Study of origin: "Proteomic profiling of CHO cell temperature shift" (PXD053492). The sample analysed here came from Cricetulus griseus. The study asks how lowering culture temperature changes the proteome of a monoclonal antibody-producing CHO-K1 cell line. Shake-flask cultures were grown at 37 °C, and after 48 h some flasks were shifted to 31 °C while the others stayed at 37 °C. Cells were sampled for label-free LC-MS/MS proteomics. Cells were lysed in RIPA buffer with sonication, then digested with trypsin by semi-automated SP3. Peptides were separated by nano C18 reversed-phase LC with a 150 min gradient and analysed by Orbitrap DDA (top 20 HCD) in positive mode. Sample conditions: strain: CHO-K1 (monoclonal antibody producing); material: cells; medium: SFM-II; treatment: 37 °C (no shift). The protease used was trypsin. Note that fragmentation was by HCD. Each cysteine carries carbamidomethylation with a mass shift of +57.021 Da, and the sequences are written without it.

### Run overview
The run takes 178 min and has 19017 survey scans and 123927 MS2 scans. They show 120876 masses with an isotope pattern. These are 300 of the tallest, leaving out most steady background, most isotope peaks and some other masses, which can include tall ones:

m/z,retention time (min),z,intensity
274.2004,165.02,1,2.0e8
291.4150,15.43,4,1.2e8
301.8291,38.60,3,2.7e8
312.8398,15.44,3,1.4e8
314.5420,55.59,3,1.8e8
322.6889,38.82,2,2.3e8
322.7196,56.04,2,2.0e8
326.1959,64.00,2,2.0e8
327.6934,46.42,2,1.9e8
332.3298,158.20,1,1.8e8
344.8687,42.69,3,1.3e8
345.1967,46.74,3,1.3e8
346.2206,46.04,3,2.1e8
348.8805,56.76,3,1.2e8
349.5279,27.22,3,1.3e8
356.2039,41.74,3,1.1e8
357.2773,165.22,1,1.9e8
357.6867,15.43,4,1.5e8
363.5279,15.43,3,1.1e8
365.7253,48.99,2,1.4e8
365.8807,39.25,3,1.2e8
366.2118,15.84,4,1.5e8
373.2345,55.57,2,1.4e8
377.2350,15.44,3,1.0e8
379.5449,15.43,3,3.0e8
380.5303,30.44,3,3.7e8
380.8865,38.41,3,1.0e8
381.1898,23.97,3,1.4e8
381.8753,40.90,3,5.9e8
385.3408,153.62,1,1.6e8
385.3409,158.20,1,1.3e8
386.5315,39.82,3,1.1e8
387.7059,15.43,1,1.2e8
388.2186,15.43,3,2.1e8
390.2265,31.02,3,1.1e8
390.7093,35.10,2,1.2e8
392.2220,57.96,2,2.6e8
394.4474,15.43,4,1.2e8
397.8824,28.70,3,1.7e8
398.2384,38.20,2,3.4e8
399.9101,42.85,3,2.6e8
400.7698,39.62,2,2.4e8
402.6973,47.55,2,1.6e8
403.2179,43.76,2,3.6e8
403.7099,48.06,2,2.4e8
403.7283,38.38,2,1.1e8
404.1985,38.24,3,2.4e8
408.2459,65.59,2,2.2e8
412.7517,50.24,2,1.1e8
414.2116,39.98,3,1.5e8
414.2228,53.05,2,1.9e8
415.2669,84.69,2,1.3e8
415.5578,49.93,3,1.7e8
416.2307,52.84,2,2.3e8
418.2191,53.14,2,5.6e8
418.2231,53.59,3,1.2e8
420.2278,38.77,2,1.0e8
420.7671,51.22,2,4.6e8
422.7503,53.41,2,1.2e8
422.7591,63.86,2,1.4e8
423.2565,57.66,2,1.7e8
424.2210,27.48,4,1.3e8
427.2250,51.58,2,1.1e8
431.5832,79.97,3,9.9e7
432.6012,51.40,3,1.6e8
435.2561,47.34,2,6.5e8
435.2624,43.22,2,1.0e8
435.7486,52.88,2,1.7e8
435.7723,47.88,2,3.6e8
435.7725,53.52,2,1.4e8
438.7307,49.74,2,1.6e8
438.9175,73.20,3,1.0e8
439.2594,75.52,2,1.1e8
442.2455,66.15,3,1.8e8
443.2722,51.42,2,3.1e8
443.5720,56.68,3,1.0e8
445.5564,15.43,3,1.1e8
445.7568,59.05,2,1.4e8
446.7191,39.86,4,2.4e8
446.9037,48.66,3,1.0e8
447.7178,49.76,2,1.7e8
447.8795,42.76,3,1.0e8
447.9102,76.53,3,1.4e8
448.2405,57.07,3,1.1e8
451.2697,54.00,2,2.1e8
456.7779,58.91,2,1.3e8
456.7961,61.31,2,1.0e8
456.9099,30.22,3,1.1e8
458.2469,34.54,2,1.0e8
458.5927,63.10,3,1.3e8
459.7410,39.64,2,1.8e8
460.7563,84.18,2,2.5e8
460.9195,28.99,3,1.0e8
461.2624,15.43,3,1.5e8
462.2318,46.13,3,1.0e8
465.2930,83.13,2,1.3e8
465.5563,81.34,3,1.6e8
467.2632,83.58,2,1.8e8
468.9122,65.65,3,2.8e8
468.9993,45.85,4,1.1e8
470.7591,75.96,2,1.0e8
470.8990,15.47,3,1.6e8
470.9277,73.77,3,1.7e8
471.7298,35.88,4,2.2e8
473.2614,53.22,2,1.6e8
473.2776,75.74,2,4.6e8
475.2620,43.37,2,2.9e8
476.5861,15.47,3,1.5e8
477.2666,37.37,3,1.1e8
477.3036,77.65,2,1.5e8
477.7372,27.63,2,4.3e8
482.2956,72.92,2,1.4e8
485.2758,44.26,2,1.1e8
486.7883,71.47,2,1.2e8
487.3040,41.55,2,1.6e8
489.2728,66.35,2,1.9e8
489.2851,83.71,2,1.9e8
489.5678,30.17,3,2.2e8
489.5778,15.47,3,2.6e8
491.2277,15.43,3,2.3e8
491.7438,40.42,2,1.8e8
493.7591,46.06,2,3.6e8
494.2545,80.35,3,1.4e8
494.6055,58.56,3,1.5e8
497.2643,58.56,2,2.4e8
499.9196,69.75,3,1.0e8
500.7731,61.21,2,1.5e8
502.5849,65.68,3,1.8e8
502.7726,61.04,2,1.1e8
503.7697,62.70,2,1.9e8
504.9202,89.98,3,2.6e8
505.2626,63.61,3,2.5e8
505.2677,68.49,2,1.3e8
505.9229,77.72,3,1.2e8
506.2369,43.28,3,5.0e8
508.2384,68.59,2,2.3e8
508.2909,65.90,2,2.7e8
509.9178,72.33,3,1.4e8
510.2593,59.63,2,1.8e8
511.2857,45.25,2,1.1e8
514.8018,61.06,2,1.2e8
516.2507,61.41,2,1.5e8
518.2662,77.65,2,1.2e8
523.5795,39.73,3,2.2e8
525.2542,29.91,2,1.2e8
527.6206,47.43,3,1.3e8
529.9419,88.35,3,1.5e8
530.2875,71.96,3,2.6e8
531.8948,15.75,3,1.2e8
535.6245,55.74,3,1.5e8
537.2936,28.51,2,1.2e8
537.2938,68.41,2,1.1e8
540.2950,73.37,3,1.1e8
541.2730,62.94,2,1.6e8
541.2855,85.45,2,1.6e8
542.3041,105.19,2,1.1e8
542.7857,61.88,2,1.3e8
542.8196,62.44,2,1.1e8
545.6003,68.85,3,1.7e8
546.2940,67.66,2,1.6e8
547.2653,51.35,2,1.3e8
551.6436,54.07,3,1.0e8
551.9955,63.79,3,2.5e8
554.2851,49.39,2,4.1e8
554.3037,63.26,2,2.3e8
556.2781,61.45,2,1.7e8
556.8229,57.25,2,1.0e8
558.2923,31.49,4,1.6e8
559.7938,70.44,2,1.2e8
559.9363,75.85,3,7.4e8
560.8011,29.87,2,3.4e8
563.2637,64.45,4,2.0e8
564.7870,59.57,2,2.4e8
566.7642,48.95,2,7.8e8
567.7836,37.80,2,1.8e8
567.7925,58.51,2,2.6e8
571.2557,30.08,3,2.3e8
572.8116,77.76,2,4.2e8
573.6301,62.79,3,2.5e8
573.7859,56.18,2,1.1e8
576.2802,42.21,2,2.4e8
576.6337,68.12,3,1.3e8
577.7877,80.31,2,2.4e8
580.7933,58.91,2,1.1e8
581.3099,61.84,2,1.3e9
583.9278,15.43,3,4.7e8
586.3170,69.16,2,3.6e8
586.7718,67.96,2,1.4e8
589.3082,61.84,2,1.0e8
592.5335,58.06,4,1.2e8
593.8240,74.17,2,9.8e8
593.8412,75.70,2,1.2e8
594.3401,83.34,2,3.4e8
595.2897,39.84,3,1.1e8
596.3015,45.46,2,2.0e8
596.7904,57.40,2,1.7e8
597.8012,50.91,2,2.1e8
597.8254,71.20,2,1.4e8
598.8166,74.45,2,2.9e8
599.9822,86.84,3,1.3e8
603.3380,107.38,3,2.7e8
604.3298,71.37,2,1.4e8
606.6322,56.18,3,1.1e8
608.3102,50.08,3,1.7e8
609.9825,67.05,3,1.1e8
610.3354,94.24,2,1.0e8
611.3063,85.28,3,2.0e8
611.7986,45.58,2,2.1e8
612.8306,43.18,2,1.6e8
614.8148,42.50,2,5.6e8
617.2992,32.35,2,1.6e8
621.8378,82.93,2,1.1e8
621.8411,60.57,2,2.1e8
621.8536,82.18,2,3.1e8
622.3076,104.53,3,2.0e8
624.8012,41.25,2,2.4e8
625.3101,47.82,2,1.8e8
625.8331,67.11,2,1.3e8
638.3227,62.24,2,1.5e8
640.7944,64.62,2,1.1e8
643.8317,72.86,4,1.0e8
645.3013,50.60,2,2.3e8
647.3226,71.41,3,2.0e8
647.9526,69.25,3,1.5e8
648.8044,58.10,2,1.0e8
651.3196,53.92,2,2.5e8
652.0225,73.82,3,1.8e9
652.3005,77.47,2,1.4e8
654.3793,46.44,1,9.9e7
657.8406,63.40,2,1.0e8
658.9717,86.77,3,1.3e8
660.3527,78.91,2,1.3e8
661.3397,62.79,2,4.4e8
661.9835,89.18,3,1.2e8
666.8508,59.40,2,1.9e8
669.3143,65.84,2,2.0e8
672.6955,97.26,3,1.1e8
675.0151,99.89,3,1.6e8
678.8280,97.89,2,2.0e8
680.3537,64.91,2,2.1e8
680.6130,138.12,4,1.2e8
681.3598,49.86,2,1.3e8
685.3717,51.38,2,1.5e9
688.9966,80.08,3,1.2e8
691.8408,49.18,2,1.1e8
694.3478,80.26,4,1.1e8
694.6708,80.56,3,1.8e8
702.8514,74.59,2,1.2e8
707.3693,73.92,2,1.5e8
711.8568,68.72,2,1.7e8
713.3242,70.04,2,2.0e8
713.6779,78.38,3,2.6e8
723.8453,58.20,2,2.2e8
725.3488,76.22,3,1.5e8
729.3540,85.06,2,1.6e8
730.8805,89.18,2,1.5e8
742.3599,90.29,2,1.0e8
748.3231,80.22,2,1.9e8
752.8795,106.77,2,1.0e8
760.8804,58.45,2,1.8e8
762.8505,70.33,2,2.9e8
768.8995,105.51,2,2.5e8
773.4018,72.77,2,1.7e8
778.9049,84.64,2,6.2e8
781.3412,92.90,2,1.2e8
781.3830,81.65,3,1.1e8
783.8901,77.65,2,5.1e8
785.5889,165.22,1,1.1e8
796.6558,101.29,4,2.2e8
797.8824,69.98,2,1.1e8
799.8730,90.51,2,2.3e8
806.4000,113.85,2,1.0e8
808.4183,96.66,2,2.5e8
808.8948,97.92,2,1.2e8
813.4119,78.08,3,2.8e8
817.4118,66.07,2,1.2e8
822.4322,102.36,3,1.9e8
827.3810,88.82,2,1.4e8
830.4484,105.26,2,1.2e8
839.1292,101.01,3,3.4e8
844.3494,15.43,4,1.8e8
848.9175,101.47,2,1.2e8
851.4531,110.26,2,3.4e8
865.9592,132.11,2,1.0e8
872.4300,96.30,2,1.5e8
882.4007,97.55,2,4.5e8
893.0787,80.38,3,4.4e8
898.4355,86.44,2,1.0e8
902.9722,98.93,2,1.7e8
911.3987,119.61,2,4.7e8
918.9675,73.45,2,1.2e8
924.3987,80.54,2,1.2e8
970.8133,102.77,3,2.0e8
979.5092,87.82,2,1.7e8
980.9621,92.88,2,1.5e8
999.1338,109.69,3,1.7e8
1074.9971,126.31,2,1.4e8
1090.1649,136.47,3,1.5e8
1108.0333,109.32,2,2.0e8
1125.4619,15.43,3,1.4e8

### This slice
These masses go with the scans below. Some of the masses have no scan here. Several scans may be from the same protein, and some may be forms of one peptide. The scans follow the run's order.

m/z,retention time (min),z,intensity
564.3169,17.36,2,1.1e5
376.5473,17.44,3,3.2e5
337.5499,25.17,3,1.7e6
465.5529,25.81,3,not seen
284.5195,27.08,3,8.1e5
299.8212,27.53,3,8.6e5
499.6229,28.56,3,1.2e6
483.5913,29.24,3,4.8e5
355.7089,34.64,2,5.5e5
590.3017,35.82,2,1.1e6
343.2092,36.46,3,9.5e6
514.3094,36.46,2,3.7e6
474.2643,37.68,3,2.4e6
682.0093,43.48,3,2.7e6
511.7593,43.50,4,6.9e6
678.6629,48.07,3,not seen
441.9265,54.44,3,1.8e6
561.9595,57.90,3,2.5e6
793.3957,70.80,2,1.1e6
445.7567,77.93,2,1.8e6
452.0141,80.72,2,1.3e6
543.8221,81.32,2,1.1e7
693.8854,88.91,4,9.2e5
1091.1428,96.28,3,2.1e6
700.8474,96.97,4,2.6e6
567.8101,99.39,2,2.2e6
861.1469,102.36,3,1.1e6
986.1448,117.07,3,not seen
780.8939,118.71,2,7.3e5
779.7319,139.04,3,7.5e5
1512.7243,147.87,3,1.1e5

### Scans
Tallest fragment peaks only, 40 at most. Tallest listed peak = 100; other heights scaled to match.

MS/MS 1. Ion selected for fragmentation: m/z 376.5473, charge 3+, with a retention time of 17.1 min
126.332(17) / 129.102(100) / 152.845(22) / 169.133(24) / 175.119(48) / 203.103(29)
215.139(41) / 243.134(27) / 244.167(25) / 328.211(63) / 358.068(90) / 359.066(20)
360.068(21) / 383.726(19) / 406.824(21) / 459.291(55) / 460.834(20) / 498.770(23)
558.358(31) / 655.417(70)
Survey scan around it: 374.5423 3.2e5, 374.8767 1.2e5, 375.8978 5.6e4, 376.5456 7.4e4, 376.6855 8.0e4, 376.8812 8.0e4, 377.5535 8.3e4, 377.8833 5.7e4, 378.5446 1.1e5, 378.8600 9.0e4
Interpretation: IETEPVSKPK
ID confidence: very high, 99%
From: SH3 domain-containing kinase-binding protein 1 (Cd2ap, A0A8C2QK57)
Explained peaks:
* 129.102 = y1-18
* 215.139 = a2
* 243.134 = b2
* 244.167 = y2
* 328.211 = y6^2
* 383.726 = y7-18^2
* 459.291 = y4
* 498.770 = y9-18^2
* 558.358 = y5
* 655.417 = y6

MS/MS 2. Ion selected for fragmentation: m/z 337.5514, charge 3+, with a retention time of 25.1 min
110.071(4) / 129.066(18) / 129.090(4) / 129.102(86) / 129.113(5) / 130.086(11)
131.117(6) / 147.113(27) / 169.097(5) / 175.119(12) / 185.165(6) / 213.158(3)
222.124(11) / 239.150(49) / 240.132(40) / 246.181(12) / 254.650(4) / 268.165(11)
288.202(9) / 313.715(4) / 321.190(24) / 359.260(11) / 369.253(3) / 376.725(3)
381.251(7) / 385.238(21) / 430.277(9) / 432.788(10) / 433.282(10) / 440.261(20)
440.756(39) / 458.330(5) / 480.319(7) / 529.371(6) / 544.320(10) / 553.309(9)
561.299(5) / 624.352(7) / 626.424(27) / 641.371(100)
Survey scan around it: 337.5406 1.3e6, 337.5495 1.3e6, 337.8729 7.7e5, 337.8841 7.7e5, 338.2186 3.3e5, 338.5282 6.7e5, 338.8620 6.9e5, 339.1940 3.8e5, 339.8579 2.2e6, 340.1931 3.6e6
Interpretation: GAQKPAVLVK
ID confidence: high, 90%
From: Dihydroorotate dehydrogenase (quinone), mitochondrial (Dhodh, G3HAH3)
Explained peaks:
* 129.066 = b2
* 129.102 = y1-18
* 130.086 = y1-17
* 147.113 = y1
* 246.181 = y2
* 268.165 = internal-PAV
* 313.715 = y6^2
* 369.253 = y7-17^2
* 381.251 = internal-PAVL
* 433.282 = y8-17^2
* 458.330 = y4
* 480.319 = internal-PAVLV
* 529.371 = y5
* 553.309 = b6
* 626.424 = y6

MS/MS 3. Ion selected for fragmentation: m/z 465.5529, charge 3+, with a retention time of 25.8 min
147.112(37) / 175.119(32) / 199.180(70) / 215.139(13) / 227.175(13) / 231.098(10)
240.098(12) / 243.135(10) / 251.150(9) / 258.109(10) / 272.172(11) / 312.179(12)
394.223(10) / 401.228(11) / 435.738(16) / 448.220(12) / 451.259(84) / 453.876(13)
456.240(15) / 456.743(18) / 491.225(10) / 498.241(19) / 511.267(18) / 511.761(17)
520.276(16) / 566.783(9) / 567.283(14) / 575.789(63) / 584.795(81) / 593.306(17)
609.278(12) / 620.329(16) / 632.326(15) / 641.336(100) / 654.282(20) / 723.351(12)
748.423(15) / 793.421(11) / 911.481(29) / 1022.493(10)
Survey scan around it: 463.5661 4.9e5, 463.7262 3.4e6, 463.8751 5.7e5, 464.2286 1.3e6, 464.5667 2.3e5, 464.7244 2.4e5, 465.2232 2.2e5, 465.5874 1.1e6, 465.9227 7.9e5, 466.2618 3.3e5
Interpretation: EELHYPQGEHR
ID confidence: moderate, 80%
From: Reticulocalbin-2 (Rcn2, A0A8C2MB73), if the peptide is right
Explained peaks:
* 175.119 = y1
* 231.098 = a2
* 312.179 = y2
* 491.225 = b4-18
* 498.241 = y4
* 609.278 = y5-17
* 654.282 = b5-18
* 723.351 = y6

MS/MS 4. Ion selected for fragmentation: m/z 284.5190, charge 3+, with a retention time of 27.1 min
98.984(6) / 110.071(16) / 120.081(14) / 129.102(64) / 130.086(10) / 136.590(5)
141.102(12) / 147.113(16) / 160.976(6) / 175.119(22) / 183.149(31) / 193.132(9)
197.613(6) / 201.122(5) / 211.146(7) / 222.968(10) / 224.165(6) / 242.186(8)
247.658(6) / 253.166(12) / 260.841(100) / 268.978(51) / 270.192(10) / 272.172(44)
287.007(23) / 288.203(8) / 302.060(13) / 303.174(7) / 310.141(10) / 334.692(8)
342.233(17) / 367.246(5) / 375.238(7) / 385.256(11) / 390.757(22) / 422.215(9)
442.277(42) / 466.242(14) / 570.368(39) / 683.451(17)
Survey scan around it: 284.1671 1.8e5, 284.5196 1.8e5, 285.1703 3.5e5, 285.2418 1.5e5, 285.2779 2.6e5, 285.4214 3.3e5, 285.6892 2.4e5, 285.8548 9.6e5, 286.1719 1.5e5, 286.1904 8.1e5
Interpretation: APLKGPLR
ID confidence: very high, 99%
From: Protein MAK16 homolog (Mak16, G3H056)
Explained peaks:
* 141.102 = a2
* 175.119 = y1
* 193.132 = y3^2
* 260.841 = y7^3
* 270.192 = y2-18
* 288.203 = y2
* 342.233 = y6^2
* 367.246 = y3-18
* 385.256 = y3
* 390.757 = y7^2
* 442.277 = y4
* 570.368 = y5
* 683.451 = y6

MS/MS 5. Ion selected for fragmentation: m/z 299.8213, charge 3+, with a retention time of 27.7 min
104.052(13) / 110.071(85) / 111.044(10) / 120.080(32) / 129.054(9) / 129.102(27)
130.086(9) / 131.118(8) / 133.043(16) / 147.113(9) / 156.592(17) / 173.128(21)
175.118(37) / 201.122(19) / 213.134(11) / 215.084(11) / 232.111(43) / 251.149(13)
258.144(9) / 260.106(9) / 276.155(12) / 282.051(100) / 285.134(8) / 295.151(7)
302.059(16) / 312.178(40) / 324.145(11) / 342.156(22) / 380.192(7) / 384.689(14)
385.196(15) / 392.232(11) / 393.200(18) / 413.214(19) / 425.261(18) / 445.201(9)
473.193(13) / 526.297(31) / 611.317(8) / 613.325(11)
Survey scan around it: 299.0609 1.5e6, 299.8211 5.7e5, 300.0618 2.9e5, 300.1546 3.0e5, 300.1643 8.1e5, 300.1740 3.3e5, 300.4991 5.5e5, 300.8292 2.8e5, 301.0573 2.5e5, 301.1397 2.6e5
Interpretation: HFGMLHR
ID confidence: very high, 99%
From: Hsp90 co-chaperone Cdc37 (Cdc37, A0A9J7GWX8)
Explained peaks:
* 104.052 = Imm-M
* 110.071 = Imm-H
* 120.080 = Imm-F
* 156.592 = y2^2
* 175.118 = y1
* 213.134 = y3^2
* 251.149 = internal-LH
* 285.134 = b2
* 295.151 = y2-17
* 312.178 = y2
* 324.145 = b3-18
* 342.156 = b3
* 425.261 = y3
* 445.201 = a4
* 473.193 = b4
* 613.325 = y5

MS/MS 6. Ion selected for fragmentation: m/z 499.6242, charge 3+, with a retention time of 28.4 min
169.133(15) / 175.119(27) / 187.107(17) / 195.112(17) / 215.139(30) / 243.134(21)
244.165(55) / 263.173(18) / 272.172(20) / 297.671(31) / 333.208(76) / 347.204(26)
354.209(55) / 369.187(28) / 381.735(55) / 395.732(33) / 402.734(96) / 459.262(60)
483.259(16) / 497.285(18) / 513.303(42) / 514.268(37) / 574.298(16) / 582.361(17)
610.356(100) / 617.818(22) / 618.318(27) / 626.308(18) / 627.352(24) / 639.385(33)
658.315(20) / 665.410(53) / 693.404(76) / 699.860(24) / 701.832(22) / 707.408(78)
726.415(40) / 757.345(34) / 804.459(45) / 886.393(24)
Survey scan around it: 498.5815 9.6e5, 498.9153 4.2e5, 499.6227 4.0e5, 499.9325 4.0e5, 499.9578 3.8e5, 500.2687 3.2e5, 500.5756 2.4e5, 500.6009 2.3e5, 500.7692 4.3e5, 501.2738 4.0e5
Interpretation: RPDKPVPPPPPTAK
ID confidence: very high, 99%
From: SH3 domain-containing kinase-binding protein 1 (Cd2ap, A0A8C2QK57)
Explained peaks:
* 195.112 = internal-PP
* 297.671 = b5^2
* 347.204 = b6^2
* 354.209 = y7^2
* 369.187 = b3
* 395.732 = b7^2
* 402.734 = y8^2
* 497.285 = b4
* 513.303 = y5
* 610.356 = y6
* 665.410 = a6
* 693.404 = b6
* 707.408 = y7
* 804.459 = y8

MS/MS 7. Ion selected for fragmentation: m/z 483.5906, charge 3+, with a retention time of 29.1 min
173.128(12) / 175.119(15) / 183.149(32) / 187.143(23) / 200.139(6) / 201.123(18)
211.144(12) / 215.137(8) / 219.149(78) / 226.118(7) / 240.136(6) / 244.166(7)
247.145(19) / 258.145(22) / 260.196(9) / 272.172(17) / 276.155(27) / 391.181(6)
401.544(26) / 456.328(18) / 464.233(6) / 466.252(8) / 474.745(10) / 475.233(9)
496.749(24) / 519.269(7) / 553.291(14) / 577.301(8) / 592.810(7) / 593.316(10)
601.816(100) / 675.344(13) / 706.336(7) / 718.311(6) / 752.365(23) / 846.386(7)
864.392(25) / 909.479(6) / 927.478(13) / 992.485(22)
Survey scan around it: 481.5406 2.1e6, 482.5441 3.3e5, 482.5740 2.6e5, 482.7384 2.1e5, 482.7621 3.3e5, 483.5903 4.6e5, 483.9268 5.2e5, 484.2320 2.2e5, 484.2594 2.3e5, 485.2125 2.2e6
Interpretation: VFPLKSEEKDEK
ID confidence: very high, 99%
From: SH3 domain-containing kinase-binding protein 1 (Cd2ap, A0A8C2QK57)
Explained peaks:
* 183.149 = internal-PL-28
* 211.144 = internal-PL
* 219.149 = a2
* 247.145 = b2
* 258.145 = y2-18
* 276.155 = y2
* 391.181 = y3
* 401.544 = y10^3
* 496.749 = y8^2
* 519.269 = y4
* 553.291 = y9^2
* 592.810 = y10-18^2
* 593.316 = y10-18^2 iso1
* 601.816 = y10^2
* 675.344 = y11^2
* 846.386 = y7-18
* 864.392 = y7
* 992.485 = y8

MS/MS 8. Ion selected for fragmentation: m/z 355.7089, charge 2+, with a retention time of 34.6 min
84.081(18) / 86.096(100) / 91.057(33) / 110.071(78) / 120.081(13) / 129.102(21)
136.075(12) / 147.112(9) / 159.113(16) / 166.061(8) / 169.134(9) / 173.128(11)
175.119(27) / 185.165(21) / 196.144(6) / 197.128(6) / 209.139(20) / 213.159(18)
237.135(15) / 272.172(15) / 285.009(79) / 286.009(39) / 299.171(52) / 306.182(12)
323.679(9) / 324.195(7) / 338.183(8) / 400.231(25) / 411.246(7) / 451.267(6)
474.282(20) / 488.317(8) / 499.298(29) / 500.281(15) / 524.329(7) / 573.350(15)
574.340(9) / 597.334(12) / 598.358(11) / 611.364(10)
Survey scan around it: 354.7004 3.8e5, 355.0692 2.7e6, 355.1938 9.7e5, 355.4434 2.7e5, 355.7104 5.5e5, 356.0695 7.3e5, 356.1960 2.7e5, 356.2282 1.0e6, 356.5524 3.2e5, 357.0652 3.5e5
Interpretation: unassigned

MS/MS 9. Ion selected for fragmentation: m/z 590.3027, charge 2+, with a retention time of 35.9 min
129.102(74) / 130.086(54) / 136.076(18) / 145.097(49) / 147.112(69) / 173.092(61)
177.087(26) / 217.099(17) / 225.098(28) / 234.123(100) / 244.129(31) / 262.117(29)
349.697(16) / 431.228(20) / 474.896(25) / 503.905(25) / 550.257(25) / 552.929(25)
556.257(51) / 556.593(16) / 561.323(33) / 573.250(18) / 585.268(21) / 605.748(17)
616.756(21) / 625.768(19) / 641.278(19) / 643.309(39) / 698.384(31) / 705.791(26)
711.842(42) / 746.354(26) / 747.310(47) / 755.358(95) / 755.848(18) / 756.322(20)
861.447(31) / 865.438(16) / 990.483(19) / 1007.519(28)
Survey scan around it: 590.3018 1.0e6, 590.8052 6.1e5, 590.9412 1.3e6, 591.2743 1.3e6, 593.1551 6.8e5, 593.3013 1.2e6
Interpretation: TAAAFKPAGSTSA
ID confidence: low, 60%
From: PDZ and LIM domain 5 (Pdlim5, A0A8C2N3Z8), if the peptide is right
Explained peaks:
* 145.097 = a2
* 173.092 = b2
* 177.087 = y2
* 244.129 = b3
* 865.438 = y9
* 990.483 = y11-17
* 1007.519 = y11

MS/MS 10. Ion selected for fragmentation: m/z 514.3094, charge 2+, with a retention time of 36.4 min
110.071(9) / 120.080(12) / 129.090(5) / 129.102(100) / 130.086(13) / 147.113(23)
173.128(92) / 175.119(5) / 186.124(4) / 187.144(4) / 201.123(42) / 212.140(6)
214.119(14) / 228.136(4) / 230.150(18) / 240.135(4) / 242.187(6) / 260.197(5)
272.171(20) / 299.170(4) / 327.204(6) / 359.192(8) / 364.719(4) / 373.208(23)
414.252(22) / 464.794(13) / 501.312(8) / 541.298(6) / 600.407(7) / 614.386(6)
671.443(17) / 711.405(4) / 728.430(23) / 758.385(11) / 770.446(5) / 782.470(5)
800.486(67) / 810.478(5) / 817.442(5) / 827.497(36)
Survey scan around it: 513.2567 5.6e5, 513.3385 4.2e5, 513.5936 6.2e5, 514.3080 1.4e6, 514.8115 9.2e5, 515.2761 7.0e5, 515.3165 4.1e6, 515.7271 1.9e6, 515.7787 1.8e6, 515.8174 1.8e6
Interpretation: SIVNIKPEK
ID confidence: very high, 99%
From: Hsp90 co-chaperone Cdc37 (Cdc37, A0A9J7GWX8)
Explained peaks:
* 129.102 = y1-18
* 130.086 = y1-17
* 147.113 = y1
* 173.128 = a2
* 186.124 = internal-VN-28
* 201.123 = b2
* 214.119 = internal-VN
* 228.136 = internal-NI
* 242.187 = internal-IK
* 327.204 = internal-IVN
* 364.719 = y6^2
* 373.208 = y3
* 414.252 = y7^2
* 614.386 = y5
* 711.405 = y6-17
* 728.430 = y6
* 810.478 = y7-17
* 827.497 = y7

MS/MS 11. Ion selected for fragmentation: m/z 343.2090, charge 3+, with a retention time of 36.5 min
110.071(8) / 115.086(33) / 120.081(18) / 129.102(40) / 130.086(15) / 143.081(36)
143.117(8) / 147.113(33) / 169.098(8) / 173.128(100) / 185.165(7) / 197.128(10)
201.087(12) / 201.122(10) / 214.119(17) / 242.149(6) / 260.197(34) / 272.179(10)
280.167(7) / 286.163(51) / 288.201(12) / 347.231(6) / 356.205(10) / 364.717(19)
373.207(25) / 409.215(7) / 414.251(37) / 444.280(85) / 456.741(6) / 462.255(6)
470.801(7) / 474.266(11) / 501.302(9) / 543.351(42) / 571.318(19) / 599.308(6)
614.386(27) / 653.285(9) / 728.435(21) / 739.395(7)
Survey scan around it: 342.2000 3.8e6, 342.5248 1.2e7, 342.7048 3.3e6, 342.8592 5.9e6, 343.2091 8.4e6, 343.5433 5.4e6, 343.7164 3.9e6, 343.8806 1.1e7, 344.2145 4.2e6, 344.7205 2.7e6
Same neutral mass as scan 10, at another charge and at about the same time. The peaks in common include scan 10's b2, y1, y3, y5, y6, y6^2 and y7^2.
Interpretation: SIVNIKPEK
ID confidence: very high, 99%
From: Hsp90 co-chaperone Cdc37 (Cdc37, A0A9J7GWX8)
Explained peaks:
* 129.102 = y1-18
* 130.086 = y1-17
* 147.113 = y1
* 173.128 = a2
* 201.122 = b2
* 242.149 = y4-18^2
* 356.205 = y6-17^2
* 364.717 = y6^2
* 373.207 = y3
* 414.251 = y7^2
* 470.801 = y8^2
* 501.302 = y4
* 614.386 = y5
* 728.435 = y6

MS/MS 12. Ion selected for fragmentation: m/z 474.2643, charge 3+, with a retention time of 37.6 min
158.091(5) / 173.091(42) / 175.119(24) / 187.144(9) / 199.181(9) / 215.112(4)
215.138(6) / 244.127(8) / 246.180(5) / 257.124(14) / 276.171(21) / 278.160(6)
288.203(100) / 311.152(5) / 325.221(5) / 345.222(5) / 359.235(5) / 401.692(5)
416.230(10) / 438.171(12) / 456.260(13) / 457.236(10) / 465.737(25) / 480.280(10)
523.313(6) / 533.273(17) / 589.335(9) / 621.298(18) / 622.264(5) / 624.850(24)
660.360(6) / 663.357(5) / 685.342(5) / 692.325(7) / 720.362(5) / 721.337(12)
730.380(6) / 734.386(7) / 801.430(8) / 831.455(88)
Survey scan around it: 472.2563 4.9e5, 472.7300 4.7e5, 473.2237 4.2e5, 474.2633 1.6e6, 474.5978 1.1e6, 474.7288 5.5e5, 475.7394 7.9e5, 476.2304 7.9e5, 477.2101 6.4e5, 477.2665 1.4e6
Interpretation: TAAAFKPAGSTSAIK
ID confidence: high, 90%
From: PDZ and LIM domain 5 (Pdlim5, A0A8C2N3Z8)
Explained peaks:
* 173.091 = b2
* 244.127 = b3
* 416.230 = y9^2
* 480.280 = y10^2
* 589.335 = y12^2
* 624.850 = y13^2
* 660.360 = y14^2
* 663.357 = y7
* 831.455 = y9

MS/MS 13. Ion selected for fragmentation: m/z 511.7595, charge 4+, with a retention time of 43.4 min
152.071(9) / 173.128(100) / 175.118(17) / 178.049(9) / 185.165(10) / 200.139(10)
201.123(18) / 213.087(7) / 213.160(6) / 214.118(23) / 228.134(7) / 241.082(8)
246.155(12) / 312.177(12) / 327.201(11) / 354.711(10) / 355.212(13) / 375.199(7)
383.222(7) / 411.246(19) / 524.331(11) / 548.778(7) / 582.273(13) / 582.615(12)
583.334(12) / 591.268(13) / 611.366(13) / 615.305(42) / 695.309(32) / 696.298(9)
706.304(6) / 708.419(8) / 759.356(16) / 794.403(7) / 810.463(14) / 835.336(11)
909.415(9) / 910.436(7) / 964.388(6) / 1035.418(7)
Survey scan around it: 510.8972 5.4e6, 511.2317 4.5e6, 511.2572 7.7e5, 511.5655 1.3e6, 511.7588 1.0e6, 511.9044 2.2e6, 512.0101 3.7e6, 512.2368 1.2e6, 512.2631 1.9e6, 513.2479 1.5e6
Interpretation: SIVNIKPEKAEEDSEEAR
ID confidence: very high, 99%
From: Hsp90 co-chaperone Cdc37 (Cdc37, A0A9J7GWX8)
Explained peaks:
* 173.128 = a2
* 175.118 = y1
* 185.165 = internal-IV-28
* 200.139 = internal-KA
* 201.123 = b2
* 213.160 = internal-IV
* 214.118 = internal-VN
* 228.134 = internal-NI
* 246.155 = y2
* 327.201 = internal-IVN
* 375.199 = y3
* 591.268 = y5
* 615.305 = y16^3
* 695.309 = y12^2
* 706.304 = y6
* 759.356 = y13^2
* 835.336 = y7
* 964.388 = y8
* 1035.418 = y9

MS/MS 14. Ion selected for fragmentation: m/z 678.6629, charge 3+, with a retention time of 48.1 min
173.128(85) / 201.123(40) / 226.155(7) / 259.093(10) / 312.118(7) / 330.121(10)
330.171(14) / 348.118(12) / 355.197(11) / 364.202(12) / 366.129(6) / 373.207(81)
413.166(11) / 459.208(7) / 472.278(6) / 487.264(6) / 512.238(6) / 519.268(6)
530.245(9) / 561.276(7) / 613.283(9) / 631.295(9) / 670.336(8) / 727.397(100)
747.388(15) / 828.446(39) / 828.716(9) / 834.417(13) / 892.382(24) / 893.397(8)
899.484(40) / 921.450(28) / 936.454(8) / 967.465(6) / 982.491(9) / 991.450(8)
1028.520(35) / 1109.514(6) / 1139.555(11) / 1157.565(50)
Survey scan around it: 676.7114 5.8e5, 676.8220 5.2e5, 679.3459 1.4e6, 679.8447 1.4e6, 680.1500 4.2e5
Interpretation: SPKPGGLGSGSGMSSGAETLEK
ID confidence: low, 60%
From: ubiquitinyl hydrolase 1 (Otud7b, A0A9J7H8V6), if the peptide is right
Explained peaks:
* 472.278 = y4-18
* 747.388 = y7
* 834.417 = y8
* 921.450 = y9
* 982.491 = b12
* 1109.514 = y11
Probable second peptide in the scan: SIEEATPSAVPEK (2+, m/z 679.35): b2 201.123, y3 373.207, b4 459.208, b5 530.245, b6 631.295, y7 727.397, y8 828.446, y9 899.484, y10 1028.520, y11 1157.565

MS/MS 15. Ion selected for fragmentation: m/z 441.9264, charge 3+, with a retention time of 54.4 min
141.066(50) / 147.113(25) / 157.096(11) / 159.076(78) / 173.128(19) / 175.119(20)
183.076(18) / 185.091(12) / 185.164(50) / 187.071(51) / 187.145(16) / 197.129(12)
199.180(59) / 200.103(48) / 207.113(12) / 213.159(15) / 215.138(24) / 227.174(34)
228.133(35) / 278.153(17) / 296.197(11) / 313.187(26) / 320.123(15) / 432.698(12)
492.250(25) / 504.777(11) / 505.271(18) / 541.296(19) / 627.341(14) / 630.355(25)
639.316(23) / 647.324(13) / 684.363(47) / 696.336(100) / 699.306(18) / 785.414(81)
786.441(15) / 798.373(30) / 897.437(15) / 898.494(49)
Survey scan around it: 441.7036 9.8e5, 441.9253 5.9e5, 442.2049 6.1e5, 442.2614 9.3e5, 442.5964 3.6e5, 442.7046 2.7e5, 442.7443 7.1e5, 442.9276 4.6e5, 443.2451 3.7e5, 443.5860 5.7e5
Interpretation: ILAQITGTEHLK
ID confidence: very high, 99%
From: PDZ and LIM domain 5 (Pdlim5, A0A8C2N3Z8)
Explained peaks:
* 147.113 = y1
* 199.180 = a2
* 227.174 = b2
* 313.187 = internal-LAQ
* 504.777 = y9-18^2
* 505.271 = y9-17^2
* 627.341 = y5
* 684.363 = y6
* 785.414 = y7
* 898.494 = y8

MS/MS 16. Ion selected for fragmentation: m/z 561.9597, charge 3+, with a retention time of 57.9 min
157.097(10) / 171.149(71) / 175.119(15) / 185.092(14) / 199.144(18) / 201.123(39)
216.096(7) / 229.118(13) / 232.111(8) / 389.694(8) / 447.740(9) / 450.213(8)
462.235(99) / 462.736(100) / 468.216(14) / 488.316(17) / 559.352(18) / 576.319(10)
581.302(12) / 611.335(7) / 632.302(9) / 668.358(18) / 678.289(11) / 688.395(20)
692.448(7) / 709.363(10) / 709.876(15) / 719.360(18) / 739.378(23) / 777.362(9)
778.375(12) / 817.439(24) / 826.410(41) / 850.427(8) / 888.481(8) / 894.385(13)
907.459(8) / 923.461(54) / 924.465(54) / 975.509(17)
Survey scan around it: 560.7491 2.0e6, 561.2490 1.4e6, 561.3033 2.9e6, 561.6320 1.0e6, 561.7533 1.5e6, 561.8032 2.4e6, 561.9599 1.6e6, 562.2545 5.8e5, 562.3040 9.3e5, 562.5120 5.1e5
Interpretation: HTQTLQSAEEASLLR
ID confidence: very high, 99%
From: Nucleolar MIF4G domain-containing protein 1 (A0A8C2MMT3)
Explained peaks:
* 175.119 = y1
* 389.694 = b7-18^2
* 450.213 = b4-18
* 468.216 = b4
* 488.316 = y4
* 559.352 = y5
* 581.302 = b5
* 688.395 = y6
* 709.363 = b6
* 778.375 = b7-18
* 817.439 = y7
* 888.481 = y8
* 975.509 = y9
Probable second peptide in the scan: VVPSYMQAVK (2+, m/z 561.30): b2 199.144, y5 576.319, y6 739.378, y7 826.410, y8 923.461

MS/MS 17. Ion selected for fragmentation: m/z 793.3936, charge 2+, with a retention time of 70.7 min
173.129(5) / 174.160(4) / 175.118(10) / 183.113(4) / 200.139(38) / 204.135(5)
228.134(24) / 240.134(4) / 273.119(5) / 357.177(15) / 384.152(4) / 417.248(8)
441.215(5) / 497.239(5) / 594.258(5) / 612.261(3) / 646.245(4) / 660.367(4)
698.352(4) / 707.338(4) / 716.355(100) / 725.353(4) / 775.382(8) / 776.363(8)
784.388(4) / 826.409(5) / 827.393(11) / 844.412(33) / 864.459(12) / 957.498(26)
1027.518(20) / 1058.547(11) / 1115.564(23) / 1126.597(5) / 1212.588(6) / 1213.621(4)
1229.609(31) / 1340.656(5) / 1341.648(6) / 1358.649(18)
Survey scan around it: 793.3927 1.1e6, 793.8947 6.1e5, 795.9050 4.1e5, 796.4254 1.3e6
Interpretation: NLENGTLQPSDLER
ID confidence: very high, 99%
From: Serine/threonine-protein kinase 24 (Stk24, A0A8C2QK22)
Explained peaks:
* 175.118 = y1
* 200.139 = a2
* 228.134 = b2
* 273.119 = internal-NGT
* 357.177 = b3
* 417.248 = y3
* 612.261 = b6-17
* 698.352 = y6-18
* 716.355 = y6
* 725.353 = b7-17
* 784.388 = p-18^2
* 826.409 = y7-18
* 827.393 = y7-17
* 844.412 = y7
* 957.498 = y8
* 1058.547 = y9
* 1115.564 = y10
* 1212.588 = y11-17
* 1229.609 = y11
* 1358.649 = y12

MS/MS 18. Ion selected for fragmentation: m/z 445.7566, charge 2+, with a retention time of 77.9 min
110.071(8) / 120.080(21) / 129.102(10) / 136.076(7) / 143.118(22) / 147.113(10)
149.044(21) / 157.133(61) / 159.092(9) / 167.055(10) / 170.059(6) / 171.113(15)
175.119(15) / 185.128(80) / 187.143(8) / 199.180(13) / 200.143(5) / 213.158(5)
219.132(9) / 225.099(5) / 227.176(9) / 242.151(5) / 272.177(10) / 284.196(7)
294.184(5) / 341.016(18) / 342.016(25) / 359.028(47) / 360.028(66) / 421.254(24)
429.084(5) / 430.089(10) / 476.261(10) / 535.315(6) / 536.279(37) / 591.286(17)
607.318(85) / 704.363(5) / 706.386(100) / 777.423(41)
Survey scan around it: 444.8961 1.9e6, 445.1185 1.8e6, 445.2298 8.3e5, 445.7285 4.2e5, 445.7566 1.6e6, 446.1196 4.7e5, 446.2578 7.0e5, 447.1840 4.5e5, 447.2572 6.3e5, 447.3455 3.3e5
Interpretation: LAVADFVR
ID confidence: very high, 99%
From: Nucleolar MIF4G domain-containing protein 1 (A0A8C2MMT3)
Explained peaks:
* 120.080 = Imm-F
* 143.118 = internal-AV-28
* 157.133 = a2
* 171.113 = internal-AV
* 175.119 = y1
* 185.128 = b2
* 242.151 = internal-AVA
* 284.196 = b3
* 421.254 = y3
* 536.279 = y4
* 607.318 = y5
* 706.386 = y6
* 777.423 = y7

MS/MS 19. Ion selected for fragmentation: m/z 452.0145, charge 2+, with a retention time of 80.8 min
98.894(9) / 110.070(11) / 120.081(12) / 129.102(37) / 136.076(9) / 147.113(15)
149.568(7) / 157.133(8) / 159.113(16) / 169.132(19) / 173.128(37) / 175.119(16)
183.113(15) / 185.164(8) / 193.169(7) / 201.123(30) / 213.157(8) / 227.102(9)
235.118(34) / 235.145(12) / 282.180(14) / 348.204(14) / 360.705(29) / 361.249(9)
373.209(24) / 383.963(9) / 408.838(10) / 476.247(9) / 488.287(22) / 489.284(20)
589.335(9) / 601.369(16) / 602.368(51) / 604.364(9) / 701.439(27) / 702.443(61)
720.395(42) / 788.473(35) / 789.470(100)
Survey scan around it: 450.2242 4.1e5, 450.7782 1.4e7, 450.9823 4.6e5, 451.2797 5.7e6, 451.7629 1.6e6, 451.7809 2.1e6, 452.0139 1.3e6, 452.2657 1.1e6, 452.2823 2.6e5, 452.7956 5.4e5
Interpretation: no reliable match

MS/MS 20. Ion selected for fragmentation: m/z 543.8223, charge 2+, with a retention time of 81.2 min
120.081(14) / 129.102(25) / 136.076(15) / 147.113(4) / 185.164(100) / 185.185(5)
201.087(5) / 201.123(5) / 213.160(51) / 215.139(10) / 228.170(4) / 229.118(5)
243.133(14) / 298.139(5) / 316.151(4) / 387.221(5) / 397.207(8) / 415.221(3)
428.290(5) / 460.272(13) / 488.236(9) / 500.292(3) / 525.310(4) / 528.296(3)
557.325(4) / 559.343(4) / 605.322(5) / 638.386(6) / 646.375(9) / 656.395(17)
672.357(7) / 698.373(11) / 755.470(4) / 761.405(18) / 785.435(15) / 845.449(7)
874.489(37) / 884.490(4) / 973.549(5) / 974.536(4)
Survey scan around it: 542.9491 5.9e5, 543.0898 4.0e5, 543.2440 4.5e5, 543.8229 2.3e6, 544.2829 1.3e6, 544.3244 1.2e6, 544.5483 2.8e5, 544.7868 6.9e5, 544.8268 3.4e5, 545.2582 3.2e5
Interpretation: IVLDSVKLEA
ID confidence: very high, 99%
From: Tubulin-specific chaperone A (Tbca, A0A3L7I5Q3)
Explained peaks:
* 185.164 = a2
* 201.087 = y2-18
* 201.123 = internal-LD-28
* 213.160 = b2
* 215.139 = internal-LE-28
* 228.170 = internal-VK
* 229.118 = internal-LD
* 243.133 = internal-LE
* 298.139 = internal-LDS-18
* 316.151 = internal-LDS
* 415.221 = internal-VLDS
* 460.272 = y4
* 528.296 = b5
* 559.343 = y5
* 646.375 = y6
* 755.470 = b7
* 761.405 = y7
* 874.489 = y8
* 973.549 = y9

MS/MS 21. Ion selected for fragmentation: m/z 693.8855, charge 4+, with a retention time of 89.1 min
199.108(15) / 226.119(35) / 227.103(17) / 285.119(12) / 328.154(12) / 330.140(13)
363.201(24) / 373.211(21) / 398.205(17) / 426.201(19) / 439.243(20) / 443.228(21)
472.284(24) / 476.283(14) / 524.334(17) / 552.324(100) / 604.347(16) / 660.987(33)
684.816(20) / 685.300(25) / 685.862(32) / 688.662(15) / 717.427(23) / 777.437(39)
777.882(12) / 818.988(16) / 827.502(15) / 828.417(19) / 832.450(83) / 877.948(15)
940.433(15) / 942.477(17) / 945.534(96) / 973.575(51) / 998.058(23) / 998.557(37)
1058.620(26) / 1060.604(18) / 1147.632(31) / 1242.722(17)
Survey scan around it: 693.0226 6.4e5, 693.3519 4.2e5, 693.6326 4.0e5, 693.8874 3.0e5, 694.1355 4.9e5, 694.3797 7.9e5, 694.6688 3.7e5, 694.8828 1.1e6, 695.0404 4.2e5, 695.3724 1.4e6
Interpretation: RNPALPQPTCPLALSQSIVNIKPEK as its M+1 isotope
ID confidence: high, 90%
From: Hsp90 co-chaperone Cdc37 (Cdc37, A0A9J7GWX8)
Explained peaks:
* 373.211 = y3
* 439.243 = b4
* 476.283 = y13^3
* 524.334 = a5
* 552.324 = b5
* 604.347 = internal-PALPQP
* 777.437 = b7
* 818.988 = y15^2
* 827.502 = y7
* 998.058 = y18^2
* 998.557 = y18^2 iso1
* 1242.722 = y11

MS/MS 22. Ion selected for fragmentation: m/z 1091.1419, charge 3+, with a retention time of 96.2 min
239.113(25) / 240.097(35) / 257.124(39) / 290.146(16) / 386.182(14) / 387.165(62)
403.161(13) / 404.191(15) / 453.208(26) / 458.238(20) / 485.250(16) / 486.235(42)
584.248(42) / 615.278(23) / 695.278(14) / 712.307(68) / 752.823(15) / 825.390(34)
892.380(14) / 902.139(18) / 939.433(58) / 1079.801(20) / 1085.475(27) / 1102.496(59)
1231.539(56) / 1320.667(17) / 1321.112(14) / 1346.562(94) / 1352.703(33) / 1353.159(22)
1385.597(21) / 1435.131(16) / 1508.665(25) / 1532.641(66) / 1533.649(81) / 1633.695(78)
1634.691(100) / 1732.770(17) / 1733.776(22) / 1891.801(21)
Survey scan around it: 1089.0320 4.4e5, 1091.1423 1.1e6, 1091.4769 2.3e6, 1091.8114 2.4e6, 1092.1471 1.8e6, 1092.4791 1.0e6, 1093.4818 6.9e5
Interpretation: QQFVEYDKNNDGTVTWDEYNIQMYDR
ID confidence: very high, 99%
From: Reticulocalbin-2 (Rcn2, A0A8C2MB73)
Explained peaks:
* 239.113 = b2-18
* 240.097 = b2-17
* 257.124 = b2
* 290.146 = y2
* 386.182 = b3-18
* 387.165 = b3-17
* 403.161 = internal-TWD
* 404.191 = b3
* 453.208 = y3
* 485.250 = b4-18
* 486.235 = b4-17
* 584.248 = y4
* 615.278 = b5-17
* 695.278 = y5-17
* 712.307 = y5
* 825.390 = y6
* 892.380 = b7-18
* 939.433 = y7
* 1085.475 = b18^2
* 1102.496 = y8
* 1231.539 = y9
* 1346.562 = y10
* 1532.641 = y11
* 1533.649 = y11 iso1
* 1633.695 = y12
* 1634.691 = y12 iso1
* 1732.770 = y13
* 1733.776 = y13 iso1

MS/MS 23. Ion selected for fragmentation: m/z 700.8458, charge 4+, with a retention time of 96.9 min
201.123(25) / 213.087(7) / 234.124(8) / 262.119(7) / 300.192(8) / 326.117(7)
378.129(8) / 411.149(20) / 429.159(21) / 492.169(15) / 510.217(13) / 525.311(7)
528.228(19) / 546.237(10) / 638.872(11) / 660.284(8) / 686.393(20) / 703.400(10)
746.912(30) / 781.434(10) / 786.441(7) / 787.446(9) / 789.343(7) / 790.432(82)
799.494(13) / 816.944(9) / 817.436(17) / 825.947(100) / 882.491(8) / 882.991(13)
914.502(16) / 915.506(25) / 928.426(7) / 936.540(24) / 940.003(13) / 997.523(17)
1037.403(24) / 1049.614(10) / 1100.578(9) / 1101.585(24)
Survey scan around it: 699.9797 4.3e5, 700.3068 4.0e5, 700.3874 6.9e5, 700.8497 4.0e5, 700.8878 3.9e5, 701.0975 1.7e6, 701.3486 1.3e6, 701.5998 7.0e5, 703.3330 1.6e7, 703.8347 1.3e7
Interpretation: ETDTVNFDDIASSENLLHLTANRPK
ID confidence: very high, 99%
From: SH3 domain-containing kinase-binding protein 1 (Cd2ap, A0A8C2QK57)
Explained peaks:
* 213.087 = b2-18
* 234.124 = internal-NF-28
* 262.119 = internal-NF
* 378.129 = internal-FDD
* 429.159 = b4-18
* 492.169 = internal-NFDD
* 525.311 = y9^2
* 528.228 = b5-18
* 546.237 = b5
* 638.872 = y11^2
* 660.284 = b6
* 686.393 = y6
* 703.400 = y12^2
* 746.912 = y13^2
* 781.434 = y14-18^2
* 789.343 = b7-18
* 790.432 = y14^2
* 799.494 = y7
* 816.944 = y15-18^2
* 817.436 = y15-17^2
* 825.947 = y15^2
* 882.491 = y16^2
* 882.991 = y16^2 iso1
* 936.540 = y8
* 940.003 = y17^2
* 997.523 = y18^2
* 1037.403 = b9
* 1049.614 = y9
Probable second peptide in the scan: SLVWGAEAVQALR (2+, m/z 700.39): b2 201.123, b3 300.192, y7 786.441, y9 914.502, y10 1100.578

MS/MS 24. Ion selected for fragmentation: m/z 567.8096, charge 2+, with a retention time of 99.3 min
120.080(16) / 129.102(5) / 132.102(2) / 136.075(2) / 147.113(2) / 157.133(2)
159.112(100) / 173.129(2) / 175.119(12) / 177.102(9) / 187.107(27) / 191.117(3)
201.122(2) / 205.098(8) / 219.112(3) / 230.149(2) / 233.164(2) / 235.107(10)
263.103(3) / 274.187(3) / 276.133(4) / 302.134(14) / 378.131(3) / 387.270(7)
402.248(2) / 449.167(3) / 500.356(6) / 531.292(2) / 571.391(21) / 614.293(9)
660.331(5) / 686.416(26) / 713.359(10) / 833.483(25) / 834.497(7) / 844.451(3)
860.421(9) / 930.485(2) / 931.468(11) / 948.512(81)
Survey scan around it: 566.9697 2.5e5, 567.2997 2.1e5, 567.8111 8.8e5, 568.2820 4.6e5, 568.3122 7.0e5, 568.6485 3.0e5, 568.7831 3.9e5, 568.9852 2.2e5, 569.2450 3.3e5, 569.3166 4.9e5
Interpretation: SVDFDALLVR
ID confidence: very high, 99%
From: SH3 domain-containing kinase-binding protein 1 (Cd2ap, A0A8C2QK57)
Explained peaks:
* 120.080 = Imm-F
* 159.112 = a2
* 175.119 = y1
* 187.107 = b2
* 235.107 = internal-DF-28
* 263.103 = internal-DF
* 274.187 = y2
* 302.134 = b3
* 378.131 = internal-DFD
* 387.270 = y3
* 449.167 = internal-DFDA
* 500.356 = y4
* 571.391 = y5
* 686.416 = y6
* 833.483 = y7
* 948.512 = y8

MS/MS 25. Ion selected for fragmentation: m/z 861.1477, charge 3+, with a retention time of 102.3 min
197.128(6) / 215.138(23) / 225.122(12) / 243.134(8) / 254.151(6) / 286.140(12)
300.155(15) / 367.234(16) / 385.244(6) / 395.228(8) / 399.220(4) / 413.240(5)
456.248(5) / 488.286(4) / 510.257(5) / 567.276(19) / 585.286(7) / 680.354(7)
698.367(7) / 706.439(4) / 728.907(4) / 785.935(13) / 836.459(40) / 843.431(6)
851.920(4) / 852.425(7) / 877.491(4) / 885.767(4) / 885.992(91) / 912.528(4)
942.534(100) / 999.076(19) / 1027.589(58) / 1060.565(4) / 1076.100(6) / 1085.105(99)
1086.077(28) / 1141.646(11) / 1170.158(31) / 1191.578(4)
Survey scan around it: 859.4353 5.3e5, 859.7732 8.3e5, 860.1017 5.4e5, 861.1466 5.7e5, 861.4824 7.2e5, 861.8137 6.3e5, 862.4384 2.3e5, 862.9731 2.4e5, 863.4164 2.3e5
Interpretation: ELGIDGLIVTNTTVSRPTGLQGALR
ID confidence: high, 90%
From: Dihydroorotate dehydrogenase (quinone), mitochondrial (Dhodh, G3HAH3)
Explained peaks:
* 215.138 = a2
* 225.122 = b2-18
* 243.134 = b2
* 286.140 = internal-GID
* 300.155 = b3
* 385.244 = a4
* 395.228 = b4-18
* 399.220 = internal-LGID
* 413.240 = b4
* 510.257 = b5-18
* 567.276 = b6-18
* 585.286 = b6
* 680.354 = b7-18
* 698.367 = b7
* 728.907 = y14^2
* 785.935 = y15^2
* 836.459 = y16^2
* 885.992 = y17^2
* 912.528 = y9
* 942.534 = y18^2
* 999.076 = y19^2
* 1027.589 = y20^2
* 1076.100 = y21-18^2
* 1085.105 = y21^2
* 1141.646 = y22^2
* 1170.158 = y23^2

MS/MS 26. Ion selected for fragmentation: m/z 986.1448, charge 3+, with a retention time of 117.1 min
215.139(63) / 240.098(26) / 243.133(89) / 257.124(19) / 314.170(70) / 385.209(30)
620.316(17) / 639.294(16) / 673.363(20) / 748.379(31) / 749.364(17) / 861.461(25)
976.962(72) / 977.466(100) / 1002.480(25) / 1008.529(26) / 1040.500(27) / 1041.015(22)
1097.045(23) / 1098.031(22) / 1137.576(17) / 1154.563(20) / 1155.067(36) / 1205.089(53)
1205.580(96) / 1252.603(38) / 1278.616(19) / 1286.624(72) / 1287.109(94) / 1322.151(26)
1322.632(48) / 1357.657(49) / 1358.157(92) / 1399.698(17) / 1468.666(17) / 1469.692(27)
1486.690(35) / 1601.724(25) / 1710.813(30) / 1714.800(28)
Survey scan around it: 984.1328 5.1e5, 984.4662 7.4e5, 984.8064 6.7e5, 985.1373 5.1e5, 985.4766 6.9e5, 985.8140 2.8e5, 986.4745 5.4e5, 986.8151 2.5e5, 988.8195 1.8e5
Interpretation: LEAAYTDLQQILESEKDLEQAEEYK
ID confidence: high, 90%
From: Tubulin-specific chaperone A (Tbca, A0A3L7I5Q3)
Explained peaks:
* 215.139 = a2
* 243.133 = b2
* 314.170 = b3
* 385.209 = b4
* 639.294 = y5
* 1040.500 = y17^2
* 1097.045 = y18^2
* 1154.563 = y19^2
* 1155.067 = y19^2 iso1
* 1205.089 = y20^2
* 1205.580 = y20^2 iso1
* 1252.603 = y10
* 1286.624 = y21^2
* 1322.151 = y22^2
* 1357.657 = y23^2
* 1358.157 = y23^2 iso1
* 1468.666 = y12
* 1710.813 = y14

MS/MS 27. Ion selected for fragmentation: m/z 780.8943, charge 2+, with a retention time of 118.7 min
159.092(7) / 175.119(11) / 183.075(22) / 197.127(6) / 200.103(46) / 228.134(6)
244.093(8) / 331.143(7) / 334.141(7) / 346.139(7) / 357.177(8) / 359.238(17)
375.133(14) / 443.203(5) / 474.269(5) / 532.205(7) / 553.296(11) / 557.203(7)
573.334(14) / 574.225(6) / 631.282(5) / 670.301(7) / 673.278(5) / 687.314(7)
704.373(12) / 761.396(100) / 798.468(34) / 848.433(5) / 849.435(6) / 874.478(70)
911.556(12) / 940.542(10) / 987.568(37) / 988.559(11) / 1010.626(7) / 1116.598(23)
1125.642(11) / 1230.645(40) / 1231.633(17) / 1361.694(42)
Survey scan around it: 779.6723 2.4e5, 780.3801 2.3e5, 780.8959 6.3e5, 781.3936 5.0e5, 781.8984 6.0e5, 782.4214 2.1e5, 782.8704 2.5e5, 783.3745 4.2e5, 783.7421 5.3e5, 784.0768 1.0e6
Interpretation: AQMNELLGMVDALR
ID confidence: very high, 99%
From: SH3 domain-containing kinase-binding protein 1 (Cd2ap, A0A8C2QK57)
Explained peaks:
* 175.119 = y1
* 183.075 = b2-17
* 200.103 = b2
* 244.093 = internal-NE
* 331.143 = b3
* 357.177 = internal-NEL
* 359.238 = y3
* 375.133 = internal-MNE
* 474.269 = y4
* 557.203 = b5-17
* 573.334 = y5
* 574.225 = b5
* 687.314 = b6
* 704.373 = y6
* 761.396 = y7
* 874.478 = y8
* 987.568 = y9
* 1116.598 = y10
* 1230.645 = y11
* 1361.694 = y12

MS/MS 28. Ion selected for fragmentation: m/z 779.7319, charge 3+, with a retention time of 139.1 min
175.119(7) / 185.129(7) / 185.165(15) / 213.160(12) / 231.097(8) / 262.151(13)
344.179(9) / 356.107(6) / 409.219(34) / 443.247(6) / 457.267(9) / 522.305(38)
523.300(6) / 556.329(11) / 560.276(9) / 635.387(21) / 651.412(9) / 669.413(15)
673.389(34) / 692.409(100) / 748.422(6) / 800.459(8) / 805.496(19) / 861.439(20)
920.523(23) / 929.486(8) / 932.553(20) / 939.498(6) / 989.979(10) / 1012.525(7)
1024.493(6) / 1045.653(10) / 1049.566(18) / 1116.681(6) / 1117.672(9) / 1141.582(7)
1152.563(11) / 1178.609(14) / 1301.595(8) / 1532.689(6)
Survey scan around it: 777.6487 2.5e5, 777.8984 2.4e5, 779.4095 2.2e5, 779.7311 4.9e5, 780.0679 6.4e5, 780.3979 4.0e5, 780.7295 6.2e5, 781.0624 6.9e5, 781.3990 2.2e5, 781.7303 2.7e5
Interpretation: VLTELLMETEEEDLGLIFSR
ID confidence: very high, 99%
From: Nucleolar MIF4G domain-containing protein 1 (A0A8C2MMT3)
Explained peaks:
* 175.119 = y1
* 185.165 = a2
* 213.160 = b2
* 231.097 = internal-TE
* 262.151 = y2
* 344.179 = internal-LTE
* 409.219 = y3
* 443.247 = b4
* 457.267 = internal-LTEL
* 522.305 = y4
* 556.329 = b5
* 635.387 = y5
* 651.412 = b6-18
* 669.413 = b6
* 692.409 = y6
* 800.459 = b7
* 805.496 = y7
* 920.523 = y8
* 929.486 = b8
* 1012.525 = b9-18
* 1049.566 = y9
* 1141.582 = b10-18
* 1178.609 = y10
* 1532.689 = b13

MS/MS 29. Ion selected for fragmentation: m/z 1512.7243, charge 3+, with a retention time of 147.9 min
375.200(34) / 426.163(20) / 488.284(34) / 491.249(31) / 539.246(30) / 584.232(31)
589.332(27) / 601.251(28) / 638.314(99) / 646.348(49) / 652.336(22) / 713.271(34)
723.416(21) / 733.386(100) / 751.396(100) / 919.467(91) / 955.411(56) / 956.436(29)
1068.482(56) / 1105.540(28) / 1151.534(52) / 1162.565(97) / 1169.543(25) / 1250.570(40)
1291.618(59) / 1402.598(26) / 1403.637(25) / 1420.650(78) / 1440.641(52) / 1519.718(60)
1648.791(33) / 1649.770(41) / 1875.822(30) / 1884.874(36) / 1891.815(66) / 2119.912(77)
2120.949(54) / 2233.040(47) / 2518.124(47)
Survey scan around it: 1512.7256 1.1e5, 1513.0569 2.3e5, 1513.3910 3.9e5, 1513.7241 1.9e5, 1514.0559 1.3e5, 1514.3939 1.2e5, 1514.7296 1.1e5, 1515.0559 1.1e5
Interpretation: VLFDYIPQNEDELELTVGDIIDINEEVEEGWWSGTLNNK
ID confidence: high, 90%
From: SH3 domain-containing kinase-binding protein 1 (Cd2ap, A0A8C2QK57)
Explained peaks:
* 375.200 = y3
* 426.163 = internal-FDY
* 488.284 = y4
* 584.232 = internal-PQNED
* 589.332 = y5
* 638.314 = b5
* 646.348 = y6
* 713.271 = internal-PQNEDE
* 733.386 = y7
* 751.396 = b6
* 919.467 = y8
* 1105.540 = y9
* 1162.565 = y10
* 1250.570 = y22-18^2
* 1291.618 = y11
* 1403.637 = y12-17
* 1420.650 = y12
* 1519.718 = y13
* 1648.791 = y14
* 1884.874 = y33-17^2
* 1891.815 = y16
* 2233.040 = y19

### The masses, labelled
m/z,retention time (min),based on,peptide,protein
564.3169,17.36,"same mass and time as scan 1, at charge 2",IETEPVSKPK,Cd2ap
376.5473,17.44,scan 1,IETEPVSKPK,Cd2ap
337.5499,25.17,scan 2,GAQKPAVLVK,Dhodh
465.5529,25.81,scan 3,EELHYPQGEHR (uncertain),"Rcn2, if the peptide is right"
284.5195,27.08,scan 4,APLKGPLR,Mak16
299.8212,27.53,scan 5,HFGMLHR,Cdc37
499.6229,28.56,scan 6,RPDKPVPPPPPTAK,Cd2ap
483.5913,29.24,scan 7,VFPLKSEEKDEK,Cd2ap
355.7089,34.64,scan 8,unknown,-
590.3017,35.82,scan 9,TAAAFKPAGSTSA (uncertain),"Pdlim5, if the peptide is right"
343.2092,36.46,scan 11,SIVNIKPEK,Cdc37
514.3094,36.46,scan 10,SIVNIKPEK,Cdc37
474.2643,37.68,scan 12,TAAAFKPAGSTSAIK,Pdlim5
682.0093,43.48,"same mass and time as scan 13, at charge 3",SIVNIKPEKAEEDSEEAR,Cdc37
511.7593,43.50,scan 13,SIVNIKPEKAEEDSEEAR,Cdc37
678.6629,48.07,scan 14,SPKPGGLGSGSGMSSGAETLEK (uncertain),"Otud7b, if the peptide is right"
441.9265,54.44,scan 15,ILAQITGTEHLK,Pdlim5
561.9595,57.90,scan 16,HTQTLQSAEEASLLR,Nucleolar MIF4G domain-containing protein 1 (A0A8C2MMT3)
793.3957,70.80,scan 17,NLENGTLQPSDLER,Stk24
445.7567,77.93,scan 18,LAVADFVR,Nucleolar MIF4G domain-containing protein 1 (A0A8C2MMT3)
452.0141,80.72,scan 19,unknown,-
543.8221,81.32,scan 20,IVLDSVKLEA,Tbca
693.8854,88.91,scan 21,RNPALPQPTCPLALSQSIVNIKPEK as its M+1 isotope,Cdc37
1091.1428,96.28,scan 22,QQFVEYDKNNDGTVTWDEYNIQMYDR,Rcn2
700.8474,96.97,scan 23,ETDTVNFDDIASSENLLHLTANRPK,Cd2ap
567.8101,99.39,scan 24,SVDFDALLVR,Cd2ap
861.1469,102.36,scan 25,ELGIDGLIVTNTTVSRPTGLQGALR,Dhodh
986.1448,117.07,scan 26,LEAAYTDLQQILESEKDLEQAEEYK,Tbca
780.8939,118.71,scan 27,AQMNELLGMVDALR,Cd2ap
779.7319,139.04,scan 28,VLTELLMETEEEDLGLIFSR,Nucleolar MIF4G domain-containing protein 1 (A0A8C2MMT3)
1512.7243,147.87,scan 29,VLFDYIPQNEDELELTVGDIIDINEEVEEGWWSGTLNNK,Cd2ap

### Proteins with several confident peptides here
- Scans 1, 6, 7, 23, 24, 27 and 29: 7 peptides of SH3 domain-containing kinase-binding protein 1 (Cd2ap, A0A8C2QK57). These scans cover residues 115-153, 361-372, 412-425, 437-446, 458-467, 471-495 and 586-599 of its 637 residues.
- Scans 2 and 25: 2 peptides of Dihydroorotate dehydrogenase (quinone), mitochondrial (Dhodh, G3HAH3). These scans cover residues 245-254 and 273-297 of its 395 residues.
- Scans 5, 10, 11, 13 and 21: 4 peptides of Hsp90 co-chaperone Cdc37 (Cdc37, A0A9J7GWX8). These scans cover residues 161-194 and 211-217 of its 428 residues.
- Scans 12 and 15: 2 peptides of PDZ and LIM domain 5 (Pdlim5, A0A8C2N3Z8). These scans cover residues 285-296 and 341-355 of its 592 residues. Scan 9 may belong here too.
- Scans 16, 18 and 28: 3 peptides of Nucleolar MIF4G domain-containing protein 1 (A0A8C2MMT3). These scans cover residues 38-45, 779-798 and 823-837 of its 855 residues.
- Scans 20 and 26: 2 peptides of Tubulin-specific chaperone A (Tbca, A0A3L7I5Q3). These scans cover residues 71-95 and 99-108 of its 108 residues.